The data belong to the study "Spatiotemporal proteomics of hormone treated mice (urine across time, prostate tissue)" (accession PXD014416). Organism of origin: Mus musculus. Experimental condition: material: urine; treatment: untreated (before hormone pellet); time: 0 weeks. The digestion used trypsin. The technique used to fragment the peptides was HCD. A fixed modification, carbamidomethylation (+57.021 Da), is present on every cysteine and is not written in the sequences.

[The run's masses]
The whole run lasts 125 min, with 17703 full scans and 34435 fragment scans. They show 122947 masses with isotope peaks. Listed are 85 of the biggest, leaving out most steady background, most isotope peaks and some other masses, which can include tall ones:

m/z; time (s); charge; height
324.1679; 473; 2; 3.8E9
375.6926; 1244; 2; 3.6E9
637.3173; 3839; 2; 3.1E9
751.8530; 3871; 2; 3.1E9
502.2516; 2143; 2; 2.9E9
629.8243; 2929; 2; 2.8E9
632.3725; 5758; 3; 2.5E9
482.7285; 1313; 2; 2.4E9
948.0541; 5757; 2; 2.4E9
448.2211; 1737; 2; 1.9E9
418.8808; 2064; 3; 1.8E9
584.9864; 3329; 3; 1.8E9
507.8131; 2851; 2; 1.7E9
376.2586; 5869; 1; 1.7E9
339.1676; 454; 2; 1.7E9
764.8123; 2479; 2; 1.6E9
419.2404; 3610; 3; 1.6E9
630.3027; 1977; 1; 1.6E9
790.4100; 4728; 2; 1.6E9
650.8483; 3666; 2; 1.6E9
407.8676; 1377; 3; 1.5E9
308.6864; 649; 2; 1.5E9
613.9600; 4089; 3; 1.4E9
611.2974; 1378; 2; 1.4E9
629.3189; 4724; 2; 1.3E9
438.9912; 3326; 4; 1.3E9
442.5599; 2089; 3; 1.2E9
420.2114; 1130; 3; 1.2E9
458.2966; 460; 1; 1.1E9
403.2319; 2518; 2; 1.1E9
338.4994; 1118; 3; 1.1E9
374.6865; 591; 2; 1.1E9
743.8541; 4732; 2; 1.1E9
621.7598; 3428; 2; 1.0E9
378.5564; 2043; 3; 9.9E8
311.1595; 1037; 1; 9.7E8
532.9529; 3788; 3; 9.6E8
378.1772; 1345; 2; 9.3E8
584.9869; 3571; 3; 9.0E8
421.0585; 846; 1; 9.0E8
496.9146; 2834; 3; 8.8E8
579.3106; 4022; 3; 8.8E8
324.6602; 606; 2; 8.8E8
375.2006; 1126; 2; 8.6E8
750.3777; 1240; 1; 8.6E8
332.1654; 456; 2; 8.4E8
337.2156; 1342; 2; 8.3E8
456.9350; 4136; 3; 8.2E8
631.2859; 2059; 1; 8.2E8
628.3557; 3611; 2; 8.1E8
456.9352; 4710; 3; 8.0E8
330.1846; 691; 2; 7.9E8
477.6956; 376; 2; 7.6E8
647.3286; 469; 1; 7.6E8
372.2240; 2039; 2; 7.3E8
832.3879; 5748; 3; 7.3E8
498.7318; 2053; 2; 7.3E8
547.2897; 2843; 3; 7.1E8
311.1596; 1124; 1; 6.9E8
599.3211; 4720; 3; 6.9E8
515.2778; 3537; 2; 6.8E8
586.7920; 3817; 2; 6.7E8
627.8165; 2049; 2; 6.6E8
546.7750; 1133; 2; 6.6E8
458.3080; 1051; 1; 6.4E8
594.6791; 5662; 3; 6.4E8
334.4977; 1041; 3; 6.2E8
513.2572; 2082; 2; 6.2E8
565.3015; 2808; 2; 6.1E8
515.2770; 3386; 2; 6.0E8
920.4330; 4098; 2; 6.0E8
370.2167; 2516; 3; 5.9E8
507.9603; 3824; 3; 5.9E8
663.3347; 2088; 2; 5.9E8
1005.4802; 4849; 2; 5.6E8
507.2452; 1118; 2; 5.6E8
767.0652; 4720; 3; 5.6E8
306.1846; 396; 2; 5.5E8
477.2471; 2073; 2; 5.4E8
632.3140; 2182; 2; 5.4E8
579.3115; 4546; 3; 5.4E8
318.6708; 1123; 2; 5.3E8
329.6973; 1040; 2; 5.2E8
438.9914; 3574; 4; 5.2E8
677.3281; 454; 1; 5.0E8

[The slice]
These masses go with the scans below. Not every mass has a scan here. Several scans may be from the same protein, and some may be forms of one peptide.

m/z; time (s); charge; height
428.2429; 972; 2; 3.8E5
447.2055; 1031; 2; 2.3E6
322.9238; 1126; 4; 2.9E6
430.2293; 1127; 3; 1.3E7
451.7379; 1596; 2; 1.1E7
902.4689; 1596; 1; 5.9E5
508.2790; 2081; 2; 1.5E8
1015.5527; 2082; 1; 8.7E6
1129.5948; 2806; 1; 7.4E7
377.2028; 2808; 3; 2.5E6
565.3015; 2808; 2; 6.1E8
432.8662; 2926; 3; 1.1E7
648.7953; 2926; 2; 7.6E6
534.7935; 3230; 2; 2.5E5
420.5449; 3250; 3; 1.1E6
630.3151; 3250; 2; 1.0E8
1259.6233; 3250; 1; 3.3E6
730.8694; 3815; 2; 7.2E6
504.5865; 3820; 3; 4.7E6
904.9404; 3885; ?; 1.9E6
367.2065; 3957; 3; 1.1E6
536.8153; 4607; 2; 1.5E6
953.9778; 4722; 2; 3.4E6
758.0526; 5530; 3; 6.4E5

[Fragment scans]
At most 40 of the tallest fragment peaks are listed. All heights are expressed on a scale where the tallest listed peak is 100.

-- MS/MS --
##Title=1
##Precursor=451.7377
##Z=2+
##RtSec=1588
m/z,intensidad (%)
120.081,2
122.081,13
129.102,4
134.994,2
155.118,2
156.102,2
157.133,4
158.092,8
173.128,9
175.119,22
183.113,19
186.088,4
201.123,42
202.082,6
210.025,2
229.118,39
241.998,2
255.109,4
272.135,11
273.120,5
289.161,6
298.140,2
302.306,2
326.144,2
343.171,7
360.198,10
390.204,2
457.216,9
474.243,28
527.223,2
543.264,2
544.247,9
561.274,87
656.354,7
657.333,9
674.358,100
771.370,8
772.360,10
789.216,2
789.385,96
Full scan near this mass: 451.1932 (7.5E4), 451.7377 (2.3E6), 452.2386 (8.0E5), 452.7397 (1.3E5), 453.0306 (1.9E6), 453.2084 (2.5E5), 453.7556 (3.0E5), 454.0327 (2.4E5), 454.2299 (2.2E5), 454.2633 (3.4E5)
Fragment ions:
175.12  y1 +R
289.16  y2 +N
360.20  y3 +A
474.24  y4 +N
561.27  y5 +S
674.36  y6 +L
789.39  y7 +D
229.12  b2 +ID
158.09  y1-NH3
272.14  y2-NH3
343.17  y3-NH3
457.22  y4-NH3
543.26  y5-H2O
544.25  y5-NH3
656.35  y6-H2O
657.33  y6-NH3
771.37  y7-H2O
772.36  y7-NH3
201.12  a2
186.09  int NA
202.08  int SN
255.11  int SNA-H2O
273.12  int SNA
Sequence: IDLSNANR
Certainty: 0.99
Alternatives: -

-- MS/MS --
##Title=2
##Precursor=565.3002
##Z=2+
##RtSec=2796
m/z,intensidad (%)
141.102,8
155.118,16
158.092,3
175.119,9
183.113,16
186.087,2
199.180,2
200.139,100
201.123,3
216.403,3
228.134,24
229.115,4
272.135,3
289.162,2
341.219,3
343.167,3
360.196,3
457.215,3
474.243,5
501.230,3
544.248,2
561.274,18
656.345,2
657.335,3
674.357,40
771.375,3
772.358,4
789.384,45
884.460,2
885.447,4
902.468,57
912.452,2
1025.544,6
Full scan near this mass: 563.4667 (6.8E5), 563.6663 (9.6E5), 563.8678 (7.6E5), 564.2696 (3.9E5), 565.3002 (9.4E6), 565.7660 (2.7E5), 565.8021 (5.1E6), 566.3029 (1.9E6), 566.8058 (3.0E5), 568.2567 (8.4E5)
Compared with scan 1, the neutral mass is about 227.12 Da heavier. Shared peaks include scan 1's y1, y2, y3, y4, y5, y6 and y7.
Fragment ions:
175.12  y1 +R
289.16  y2 +N
360.20  y3 +A
474.24  y4 +N
561.27  y5 +S
674.36  y6 +L
789.38  y7 +D
902.47  y8 +I
228.13  b2 +NI
341.22  b3 +I
158.09  y1-NH3
272.14  y2-NH3
457.22  y4-NH3
544.25  y5-NH3
656.35  y6-H2O
657.34  y6-NH3
771.38  y7-H2O
772.36  y7-NH3
884.46  y8-H2O
885.45  y8-NH3
200.14  a2
183.11  int LS-H2O
186.09  int NA
201.12  int LS
Sequence: NIIDLSNANR
Certainty: 0.99
Alternatives: -

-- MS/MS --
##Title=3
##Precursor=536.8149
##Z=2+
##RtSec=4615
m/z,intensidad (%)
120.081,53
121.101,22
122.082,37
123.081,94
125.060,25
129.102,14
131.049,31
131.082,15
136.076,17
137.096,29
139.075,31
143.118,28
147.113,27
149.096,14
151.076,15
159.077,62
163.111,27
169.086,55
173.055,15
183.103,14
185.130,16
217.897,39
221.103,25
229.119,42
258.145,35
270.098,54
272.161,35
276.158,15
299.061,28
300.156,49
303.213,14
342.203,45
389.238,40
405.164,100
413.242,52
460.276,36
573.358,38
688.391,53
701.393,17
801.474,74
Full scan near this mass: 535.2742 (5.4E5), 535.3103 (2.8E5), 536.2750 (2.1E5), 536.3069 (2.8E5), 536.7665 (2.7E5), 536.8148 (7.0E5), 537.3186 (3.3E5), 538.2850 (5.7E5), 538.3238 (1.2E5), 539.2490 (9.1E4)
Fragment ions:
147.11  y1 +K
276.16  y2 +E
389.24  y3 +L
460.28  y4 +A
573.36  y5 +L
688.39  y6 +D
801.47  y7 +L
159.08  b2 +TG
272.16  b3 +L
129.10  y1-H2O
258.15  y2-H2O
131.08  a2
300.16  int DLA
342.20  int LLD
413.24  int LDLA
Sequence: TGLLDLALEK
Certainty: 0.99
Alternatives: -

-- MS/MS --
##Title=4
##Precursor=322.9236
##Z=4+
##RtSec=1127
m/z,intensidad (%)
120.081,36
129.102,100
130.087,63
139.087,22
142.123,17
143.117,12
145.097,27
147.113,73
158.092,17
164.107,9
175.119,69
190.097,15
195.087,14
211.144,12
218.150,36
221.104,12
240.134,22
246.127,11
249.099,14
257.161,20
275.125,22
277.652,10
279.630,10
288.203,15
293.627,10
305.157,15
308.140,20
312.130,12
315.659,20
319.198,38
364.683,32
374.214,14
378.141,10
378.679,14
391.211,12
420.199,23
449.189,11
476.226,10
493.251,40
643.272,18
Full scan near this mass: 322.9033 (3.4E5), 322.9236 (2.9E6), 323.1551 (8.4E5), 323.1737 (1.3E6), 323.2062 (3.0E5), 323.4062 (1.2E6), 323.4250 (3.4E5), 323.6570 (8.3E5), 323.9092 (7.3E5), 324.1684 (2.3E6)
Fragment ions:
147.11  y1 +K
218.15  y2 +A
319.20  y3 +T
312.13  b3 +SSH
449.19  b4 +H
293.63  b5++ +H
643.27  b6 +G
378.68  b7++ +L
129.10  y1-H2O
130.09  y1-NH3
420.20  b8-H2O++
Sequence: SSHHHGLTITAK
Certainty: 0.99
Alternatives: -

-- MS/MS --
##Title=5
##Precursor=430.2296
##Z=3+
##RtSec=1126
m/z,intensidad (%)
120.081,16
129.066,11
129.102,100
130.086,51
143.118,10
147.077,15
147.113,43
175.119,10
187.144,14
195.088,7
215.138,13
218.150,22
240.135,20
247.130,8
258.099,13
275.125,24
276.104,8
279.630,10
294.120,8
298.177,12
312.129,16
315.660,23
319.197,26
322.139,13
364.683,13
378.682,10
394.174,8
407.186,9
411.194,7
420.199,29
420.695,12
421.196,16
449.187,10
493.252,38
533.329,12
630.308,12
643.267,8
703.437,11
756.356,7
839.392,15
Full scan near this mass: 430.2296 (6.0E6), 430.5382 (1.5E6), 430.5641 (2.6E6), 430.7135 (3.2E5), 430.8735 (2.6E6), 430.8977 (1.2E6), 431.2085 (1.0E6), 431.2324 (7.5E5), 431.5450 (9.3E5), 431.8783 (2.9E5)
Same neutral mass as scan 4, at another charge and at about the same time. The peaks in common include scan 4's b3, b4, b6, b7++, y1, y2 and y3.
Fragment ions:
147.11  y1 +K
218.15  y2 +A
319.20  y3 +T
533.33  y5 +TI
703.44  y7 +GL
312.13  b3 +SSH
449.19  b4 +H
643.27  b6 +HG
322.14  b6++
756.36  b7 +L
378.68  b7++
129.10  y1-H2O
130.09  y1-NH3
294.12  b3-H2O
839.39  b8-H2O
420.20  b8-H2O++
147.08  a2
421.20  a4
187.14  int LT-CO
195.09  int HG
215.14  int LT
247.13  int HH-CO
275.13  int HH
Sequence: SSHHHGLTITAK
Certainty: 0.99
Alternatives: -

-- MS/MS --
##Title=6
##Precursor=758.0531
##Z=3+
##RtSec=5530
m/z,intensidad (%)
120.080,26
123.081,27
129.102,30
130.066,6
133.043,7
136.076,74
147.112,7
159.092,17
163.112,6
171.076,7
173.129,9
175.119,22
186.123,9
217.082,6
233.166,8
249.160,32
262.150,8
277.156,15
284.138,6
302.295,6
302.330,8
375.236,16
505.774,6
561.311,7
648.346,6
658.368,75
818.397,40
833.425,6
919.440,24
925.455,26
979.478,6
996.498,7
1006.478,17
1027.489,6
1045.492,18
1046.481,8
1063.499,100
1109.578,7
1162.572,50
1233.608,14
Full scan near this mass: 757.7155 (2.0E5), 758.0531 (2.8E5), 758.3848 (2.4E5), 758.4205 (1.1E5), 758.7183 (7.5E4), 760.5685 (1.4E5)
Fragment ions:
175.12  y1 +R
262.15  y2 +S
375.24  y3 +L
561.31  y4 +W
658.37  y5 +P
818.40  y6 +C
919.44  y7 +T
1006.48  y8 +S
1063.50  y9 +G
1162.57  y10 +V
1233.61  y11 +A
277.16  b2 +IY
648.35  b5 +GKW
925.46  b7 +YN
1109.58  b9 +LA
1045.49  y9-H2O
1046.48  y9-NH3
996.50  b17-H2O++
249.16  a2
186.12  int GK
284.14  int PW
133.04  imm. C(cam)
136.08  imm. Y
159.09  imm. W
Sequence: IYGKWYNLAVGSTCPWLSR selected as M+1
Certainty: 0.99
Alternatives: -

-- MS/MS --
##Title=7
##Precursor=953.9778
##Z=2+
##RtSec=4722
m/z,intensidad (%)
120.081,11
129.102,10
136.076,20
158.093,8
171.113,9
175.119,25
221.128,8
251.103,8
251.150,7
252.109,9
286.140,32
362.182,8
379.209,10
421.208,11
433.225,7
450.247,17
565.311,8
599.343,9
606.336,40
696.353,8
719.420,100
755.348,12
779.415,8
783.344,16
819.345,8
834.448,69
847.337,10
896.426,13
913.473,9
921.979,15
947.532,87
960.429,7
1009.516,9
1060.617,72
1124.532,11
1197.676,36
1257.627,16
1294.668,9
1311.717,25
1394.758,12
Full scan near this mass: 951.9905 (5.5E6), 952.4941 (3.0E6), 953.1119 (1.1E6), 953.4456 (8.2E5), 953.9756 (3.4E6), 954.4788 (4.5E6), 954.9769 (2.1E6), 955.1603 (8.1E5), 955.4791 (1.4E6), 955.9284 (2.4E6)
Fragment ions:
175.12  y1 +R
379.21  y3 +GF
450.25  y4 +A
606.34  y6 +GV
719.42  y7 +I
834.45  y8 +D
947.53  y9 +I
1060.62  y10 +L
1197.68  y11 +H
599.34  y11++
1311.72  y12 +N
171.11  b2 +VA
286.14  b3 +D
847.34  b7
960.43  b8 +L
158.09  y1-NH3
362.18  y3-NH3
433.23  y4-NH3
1394.76  y13-CH4SO
783.34  b7-CH4SO
896.43  b8-CH4SO
1009.52  b9-CH4SO
1124.53  b10-CH4SO
819.35  a7
921.98  parent-CH4SO++
251.15  int HL
252.11  int NH
120.08  imm. F
136.08  imm. Y
Sequence: VADYM[+15.9949]NHLIDIGVAGFR
Certainty: 0.99
Alternatives: -

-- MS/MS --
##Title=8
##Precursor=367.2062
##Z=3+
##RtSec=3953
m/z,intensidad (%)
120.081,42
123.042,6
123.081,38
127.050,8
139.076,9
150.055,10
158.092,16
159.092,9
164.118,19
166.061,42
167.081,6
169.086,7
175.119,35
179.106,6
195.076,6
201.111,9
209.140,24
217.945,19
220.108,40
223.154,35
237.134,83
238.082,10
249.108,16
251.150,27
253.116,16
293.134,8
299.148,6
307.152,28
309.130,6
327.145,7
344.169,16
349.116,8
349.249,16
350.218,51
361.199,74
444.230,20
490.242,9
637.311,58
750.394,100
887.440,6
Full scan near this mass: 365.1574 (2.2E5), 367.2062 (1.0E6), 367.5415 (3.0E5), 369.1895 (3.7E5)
Fragment ions:
175.12  y1 +R
361.20  y2 +W
490.24  y3 +E
637.31  y4 +F
750.39  y5 +L
444.23  y6++ +H
350.22  b3 +IVH
158.09  y1-NH3
344.17  y2-NH3
209.14  int VH-CO
223.15  int HL-CO
237.13  int VH
251.15  int HL
120.08  imm. F
159.09  imm. W
Sequence: IVHLFEWR
Certainty: 0.99
Alternatives: -

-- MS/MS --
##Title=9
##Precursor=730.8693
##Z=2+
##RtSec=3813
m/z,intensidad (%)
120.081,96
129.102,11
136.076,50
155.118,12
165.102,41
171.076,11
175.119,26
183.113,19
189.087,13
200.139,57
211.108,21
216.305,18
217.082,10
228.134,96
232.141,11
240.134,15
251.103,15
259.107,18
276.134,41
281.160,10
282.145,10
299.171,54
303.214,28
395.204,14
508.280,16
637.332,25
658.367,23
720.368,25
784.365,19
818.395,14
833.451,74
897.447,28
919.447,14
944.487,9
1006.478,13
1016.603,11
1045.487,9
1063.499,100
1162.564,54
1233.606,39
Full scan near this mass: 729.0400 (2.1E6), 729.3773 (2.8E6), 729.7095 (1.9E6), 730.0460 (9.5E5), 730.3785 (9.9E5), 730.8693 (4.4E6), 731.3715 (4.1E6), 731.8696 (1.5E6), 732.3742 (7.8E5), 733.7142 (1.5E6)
Fragment ions:
175.12  y1 +R
658.37  y5
818.40  y6 +C
919.45  y7 +T
1006.48  y8 +S
1063.50  y9 +G
1162.56  y10 +V
1233.61  y11 +A
228.13  b2 +NL
299.17  b3 +A
1045.49  y9-H2O
211.11  b2-NH3
281.16  b3-H2O
282.15  b3-NH3
200.14  a2
171.08  int ST-H2O
189.09  int ST
Sequence: NLAVGSTCPWLSR
Certainty: 0.99
Alternatives: -

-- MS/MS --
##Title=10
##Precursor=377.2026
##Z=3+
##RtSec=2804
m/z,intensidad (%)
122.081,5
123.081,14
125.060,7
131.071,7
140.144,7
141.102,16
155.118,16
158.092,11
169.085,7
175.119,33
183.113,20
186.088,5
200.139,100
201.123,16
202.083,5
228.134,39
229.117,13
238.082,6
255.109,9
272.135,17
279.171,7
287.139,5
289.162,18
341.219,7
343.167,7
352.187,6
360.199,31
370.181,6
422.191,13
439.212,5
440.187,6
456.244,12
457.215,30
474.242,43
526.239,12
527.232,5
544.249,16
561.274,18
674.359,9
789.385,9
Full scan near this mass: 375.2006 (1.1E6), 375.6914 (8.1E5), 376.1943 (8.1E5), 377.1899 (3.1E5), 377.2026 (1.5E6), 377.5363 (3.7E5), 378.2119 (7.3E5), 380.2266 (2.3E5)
The same neutral mass as scan 2, at another charge and at about the same time. Shared peaks include scan 2's b3, y1, y2, y3, y4, y5, y6 and y7.
Fragment ions:
175.12  y1 +R
289.16  y2 +N
360.20  y3 +A
474.24  y4 +N
561.27  y5 +S
674.36  y6 +L
789.39  y7 +D
228.13  b2 +NI
341.22  b3 +I
456.24  b4 +D
158.09  y1-NH3
272.14  y2-NH3
457.22  y4-NH3
544.25  y5-NH3
200.14  a2
183.11  int LS-H2O
186.09  int NA
201.12  int LS
202.08  int SN
229.12  int ID
Sequence: NIIDLSNANR
Certainty: 0.99
Alternatives: -

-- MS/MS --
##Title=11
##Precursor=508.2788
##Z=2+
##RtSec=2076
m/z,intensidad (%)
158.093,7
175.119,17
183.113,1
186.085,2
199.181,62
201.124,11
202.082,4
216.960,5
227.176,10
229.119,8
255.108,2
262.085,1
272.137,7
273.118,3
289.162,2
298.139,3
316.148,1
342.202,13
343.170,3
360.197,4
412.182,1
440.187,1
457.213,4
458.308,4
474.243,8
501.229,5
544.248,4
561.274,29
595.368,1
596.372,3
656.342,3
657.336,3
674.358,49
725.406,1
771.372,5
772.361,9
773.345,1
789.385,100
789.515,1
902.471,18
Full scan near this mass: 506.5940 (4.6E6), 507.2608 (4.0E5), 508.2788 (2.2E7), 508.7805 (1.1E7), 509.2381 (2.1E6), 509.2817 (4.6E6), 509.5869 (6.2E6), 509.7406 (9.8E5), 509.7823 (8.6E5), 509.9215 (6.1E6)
Compared with scan 1, the neutral mass is about 113.08 Da heavier. The peaks in common include scan 1's y1, y2, y3, y4, y5, y6 and y7. Shifted by that mass: scan 1's b2 to 342.20 (b3 here).
Fragment ions:
175.12  y1 +R
289.16  y2 +N
360.20  y3 +A
474.24  y4 +N
561.27  y5 +S
674.36  y6 +L
789.39  y7 +D
902.47  y8 +I
227.18  b2 +II
342.20  b3 +D
158.09  y1-NH3
272.14  y2-NH3
343.17  y3-NH3
457.21  y4-NH3
544.25  y5-NH3
656.34  y6-H2O
657.34  y6-NH3
771.37  y7-H2O
772.36  y7-NH3
199.18  a2
183.11  int LS-H2O
186.09  int NA
201.12  int LS
202.08  int SN
229.12  int ID
255.11  int SNA-H2O
273.12  int SNA
298.14  int DLS-H2O
316.15  int DLS
Sequence: IIDLSNANR
Certainty: 0.99
Alternatives: -

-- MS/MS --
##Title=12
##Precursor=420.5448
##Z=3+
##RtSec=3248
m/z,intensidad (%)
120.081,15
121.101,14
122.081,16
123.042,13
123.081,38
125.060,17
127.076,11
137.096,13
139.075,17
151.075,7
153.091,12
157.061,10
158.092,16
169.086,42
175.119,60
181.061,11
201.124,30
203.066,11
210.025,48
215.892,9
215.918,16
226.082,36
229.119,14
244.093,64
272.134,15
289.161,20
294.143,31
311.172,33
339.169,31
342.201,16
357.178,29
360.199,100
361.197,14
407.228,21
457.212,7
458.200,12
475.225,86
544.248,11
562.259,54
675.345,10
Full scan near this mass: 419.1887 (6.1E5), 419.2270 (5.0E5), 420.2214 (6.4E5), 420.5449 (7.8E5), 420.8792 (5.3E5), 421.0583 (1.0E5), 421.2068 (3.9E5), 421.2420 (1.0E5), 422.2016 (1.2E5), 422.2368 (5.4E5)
Against scan 10, this peptide measures about 130.03 Da heavier. Recurring here: that scan's y1, y2 and y3.
Fragment ions:
175.12  y1 +R
289.16  y2 +N
360.20  y3 +A
475.23  y4 +N[+0.9840]
562.26  y5 +S
675.35  y6 +L
244.09  b2 +EN
357.18  b3 +I
158.09  y1-NH3
272.13  y2-NH3
458.20  y4-NH3
544.25  y5-H2O
226.08  b2-H2O
339.17  b3-H2O
201.12  int LS
203.07  int SN[+0.9840]
229.12  int ID
342.20  int IID
Sequence: ENIIDLSN[+0.9840]ANR
Certainty: 0.99
Alternatives: -

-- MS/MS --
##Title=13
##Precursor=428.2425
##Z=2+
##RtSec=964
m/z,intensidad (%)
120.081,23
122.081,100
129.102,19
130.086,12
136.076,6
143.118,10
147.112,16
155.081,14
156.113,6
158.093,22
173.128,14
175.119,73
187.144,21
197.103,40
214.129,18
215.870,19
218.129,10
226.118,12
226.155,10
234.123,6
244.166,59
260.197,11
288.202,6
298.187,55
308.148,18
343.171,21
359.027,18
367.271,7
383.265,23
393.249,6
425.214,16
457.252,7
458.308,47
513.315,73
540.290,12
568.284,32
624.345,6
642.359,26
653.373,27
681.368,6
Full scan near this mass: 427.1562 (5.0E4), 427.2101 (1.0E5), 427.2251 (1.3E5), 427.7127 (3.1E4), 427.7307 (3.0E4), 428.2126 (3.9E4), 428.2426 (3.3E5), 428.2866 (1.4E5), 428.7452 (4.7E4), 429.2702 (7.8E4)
Fragment ions:
175.12  y1 +R
288.20  y2 +L
513.32  y4 +PQ
642.36  y5 +E
214.13  b2 +GR
343.17  b3 +E
568.28  b5 +PQ
681.37  b6 +L
158.09  y1-NH3
624.35  y5-H2O
197.10  b2-NH3
540.29  a5
653.37  a6
Sequence: GREPQLR
Certainty: 0.90
Alternatives: -

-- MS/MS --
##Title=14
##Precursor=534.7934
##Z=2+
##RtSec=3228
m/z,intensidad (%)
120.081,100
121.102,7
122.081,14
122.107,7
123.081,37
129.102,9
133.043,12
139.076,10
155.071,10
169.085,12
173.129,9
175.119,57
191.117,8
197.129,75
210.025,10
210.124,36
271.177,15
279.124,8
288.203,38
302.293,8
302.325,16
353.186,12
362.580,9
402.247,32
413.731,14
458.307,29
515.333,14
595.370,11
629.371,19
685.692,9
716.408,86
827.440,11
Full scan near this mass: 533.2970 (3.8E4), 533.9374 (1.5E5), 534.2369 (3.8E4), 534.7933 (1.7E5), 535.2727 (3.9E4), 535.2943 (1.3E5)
Fragment ions:
175.12  y1 +R
288.20  y2 +I
402.25  y3 +N
515.33  y4 +L
629.37  y5 +N
716.41  y6 +S
353.19  b3 +[-17.0265]-QIQ
271.18  y2-NH3
827.44  y7-NH3
413.73  y7-H2O++
197.13  a2
Sequence: [-17.0265]-QIQSNLNIR
Certainty: 0.99
Alternatives: -

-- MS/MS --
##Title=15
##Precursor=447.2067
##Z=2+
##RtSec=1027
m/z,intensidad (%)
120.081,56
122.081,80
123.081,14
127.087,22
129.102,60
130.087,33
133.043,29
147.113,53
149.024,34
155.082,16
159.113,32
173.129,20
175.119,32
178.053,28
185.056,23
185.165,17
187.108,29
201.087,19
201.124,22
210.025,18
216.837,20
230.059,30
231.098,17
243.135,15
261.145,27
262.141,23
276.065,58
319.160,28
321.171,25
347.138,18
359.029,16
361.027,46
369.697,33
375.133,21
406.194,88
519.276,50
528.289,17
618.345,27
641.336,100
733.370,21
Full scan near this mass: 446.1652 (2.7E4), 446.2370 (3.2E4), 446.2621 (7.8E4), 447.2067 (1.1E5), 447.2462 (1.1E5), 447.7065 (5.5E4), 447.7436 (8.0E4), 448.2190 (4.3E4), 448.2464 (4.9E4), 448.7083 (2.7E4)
Fragment ions:
147.11  y1 +K
262.14  y2 +D
319.16  y3 +G
406.19  y4 +S
519.28  y5 +I
618.35  y6 +V
733.37  y7 +D
276.07  b2 +CD
375.13  b3 +V
129.10  y1-H2O
130.09  y1-NH3
133.04  a1
347.14  a3
Sequence: CDVISGDK
Certainty: 0.99
Alternatives: -

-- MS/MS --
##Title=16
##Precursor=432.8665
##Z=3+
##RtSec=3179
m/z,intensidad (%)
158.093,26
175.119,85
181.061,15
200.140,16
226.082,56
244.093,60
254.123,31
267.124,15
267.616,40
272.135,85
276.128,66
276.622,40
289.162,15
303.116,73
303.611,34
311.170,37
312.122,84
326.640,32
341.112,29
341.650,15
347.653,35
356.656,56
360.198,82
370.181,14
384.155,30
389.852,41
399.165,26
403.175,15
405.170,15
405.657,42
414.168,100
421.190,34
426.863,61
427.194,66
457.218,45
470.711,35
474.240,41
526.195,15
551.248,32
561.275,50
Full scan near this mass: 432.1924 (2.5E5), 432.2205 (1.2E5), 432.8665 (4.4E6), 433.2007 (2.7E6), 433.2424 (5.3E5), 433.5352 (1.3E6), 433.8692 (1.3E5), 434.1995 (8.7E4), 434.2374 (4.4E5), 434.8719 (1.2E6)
Compared with scan 12, this peptide measures about 36.97 Da heavier. The peaks in common include scan 12's b2, y1, y2 and y3.
Fragment ions:
175.12  y1 +R
289.16  y2 +N
360.20  y3 +A
474.24  y4 +N
561.28  y5 +S
414.17  y7++ +D[+37.9469]L
470.71  y8++ +I
389.85  y10+++ +NI
244.09  b2 +EN
158.09  y1-NH3
272.14  y2-NH3
457.22  y4-NH3
405.17  y7-H2O++
405.66  y7-NH3++
226.08  b2-H2O
426.86  parent-H2O+++
427.19  parent-NH3+++
Sequence: ENIIDLSNANR, carrying a calcium ion in place of two protons (+37.947 Da) at an undetermined site
Certainty: 0.90
Alternatives: -

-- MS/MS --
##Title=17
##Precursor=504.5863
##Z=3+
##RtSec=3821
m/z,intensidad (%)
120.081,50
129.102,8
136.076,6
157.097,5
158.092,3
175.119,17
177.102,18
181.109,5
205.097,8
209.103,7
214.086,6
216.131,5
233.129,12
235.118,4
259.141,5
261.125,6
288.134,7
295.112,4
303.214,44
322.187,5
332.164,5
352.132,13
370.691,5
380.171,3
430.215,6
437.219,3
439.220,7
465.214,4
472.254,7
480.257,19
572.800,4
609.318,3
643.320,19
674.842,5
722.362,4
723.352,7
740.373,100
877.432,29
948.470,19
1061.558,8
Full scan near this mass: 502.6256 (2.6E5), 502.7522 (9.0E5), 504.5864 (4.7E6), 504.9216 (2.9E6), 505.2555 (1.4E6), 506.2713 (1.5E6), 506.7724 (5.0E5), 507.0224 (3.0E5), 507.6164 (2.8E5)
Fragment ions:
175.12  y1 +R
480.26  y4 +GFT
643.32  y5 +Y
740.37  y6 +P
370.69  y6++
877.43  y7 +H
439.22  y7++
948.47  y8 +A
1061.56  y9 +L
157.10  b2 +VG
158.09  y1-NH3
259.14  y2-NH3
722.36  y6-H2O
723.35  y6-NH3
430.22  y7-H2O++
129.10  a2
177.10  int GF-CO
181.11  int AH-CO
205.10  int GF
209.10  int AH
235.12  int HP
261.13  int M[+15.9949]L
295.11  int FM[+15.9949]
322.19  int LAH
332.16  int M[+15.9949]LA
352.13  int GFM[+15.9949]
465.21  int GFM[+15.9949]L
120.08  imm. F
136.08  imm. Y
Sequence: VGFM[+15.9949]LAHPYGFTR
Certainty: 0.99
Alternatives: -

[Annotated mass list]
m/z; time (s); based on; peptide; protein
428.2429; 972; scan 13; GREPQLR; Ambp
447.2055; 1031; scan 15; CDVISGDK; Amy2a5 (or a close relative)
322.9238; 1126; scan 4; SSHHHGLTITAK; Ambp
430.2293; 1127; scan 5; SSHHHGLTITAK; Ambp
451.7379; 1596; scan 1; IDLSNANR; Mup11 (or a close relative)
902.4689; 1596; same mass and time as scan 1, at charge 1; IDLSNANR; Mup11 (or a close relative)
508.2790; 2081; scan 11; IIDLSNANR; Mup11 (or a close relative)
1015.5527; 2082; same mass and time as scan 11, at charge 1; IIDLSNANR; Mup11 (or a close relative)
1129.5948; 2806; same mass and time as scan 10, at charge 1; NIIDLSNANR; Mup11 (or a close relative)
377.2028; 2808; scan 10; NIIDLSNANR; Mup11 (or a close relative)
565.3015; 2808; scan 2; NIIDLSNANR; Mup11 (or a close relative)
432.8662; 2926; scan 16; ENIIDLSNANR, carrying a calcium ion in place of two protons (+37.947 Da) at an undetermined site; Mup11 (or a close relative)
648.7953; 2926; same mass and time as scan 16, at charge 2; ENIIDLSNANR, carrying a calcium ion in place of two protons (+37.947 Da) at an undetermined site; Mup11 (or a close relative)
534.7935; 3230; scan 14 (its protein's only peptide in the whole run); [-17.0265]-QIQSNLNIR; Ly86 (rests on one peptide)
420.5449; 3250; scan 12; ENIIDLSN[+0.9840]ANR; Mup11 (or a close relative)
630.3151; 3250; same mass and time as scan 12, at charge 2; ENIIDLSN[+0.9840]ANR; Mup11 (or a close relative)
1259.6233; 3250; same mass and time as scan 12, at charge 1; ENIIDLSN[+0.9840]ANR; Mup11 (or a close relative)
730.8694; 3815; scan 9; NLAVGSTCPWLSR; Ambp
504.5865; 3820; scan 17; VGFM[+15.9949]LAHPYGFTR; Amy2a5 (or a close relative)
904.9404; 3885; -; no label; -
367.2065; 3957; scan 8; IVHLFEWR; Amy2a5 (or a close relative)
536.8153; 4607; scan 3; TGLLDLALEK; Amy2a5
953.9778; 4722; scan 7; VADYM[+15.9949]NHLIDIGVAGFR; Amy2a5 (or a close relative)
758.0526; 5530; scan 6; IYGKWYNLAVGSTCPWLSR selected as M+1; Ambp

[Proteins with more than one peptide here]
- Scans 1, 2, 10, 11, 12 and 16: 4 peptides of Major urinary protein 11 (Mup11, P04938). These scans cover residues 165-175 of its 181 residues. Each could also come from a close relative.
- Scans 3, 7, 8, 15 and 17: 5 peptides of Pancreatic alpha-amylase 2a5 (Amy2a5, P00688). These scans cover residues 28-35, 175-184, 191-207, 337-349 and 462-469 of its 508 residues. 4 of the peptides could also come from a close relative.
- Scans 4, 5, 6, 9 and 13: 4 peptides of Protein AMBP (Ambp, Q07456). These scans cover residues 39-57, 137-148 and 151-157 of its 349 residues.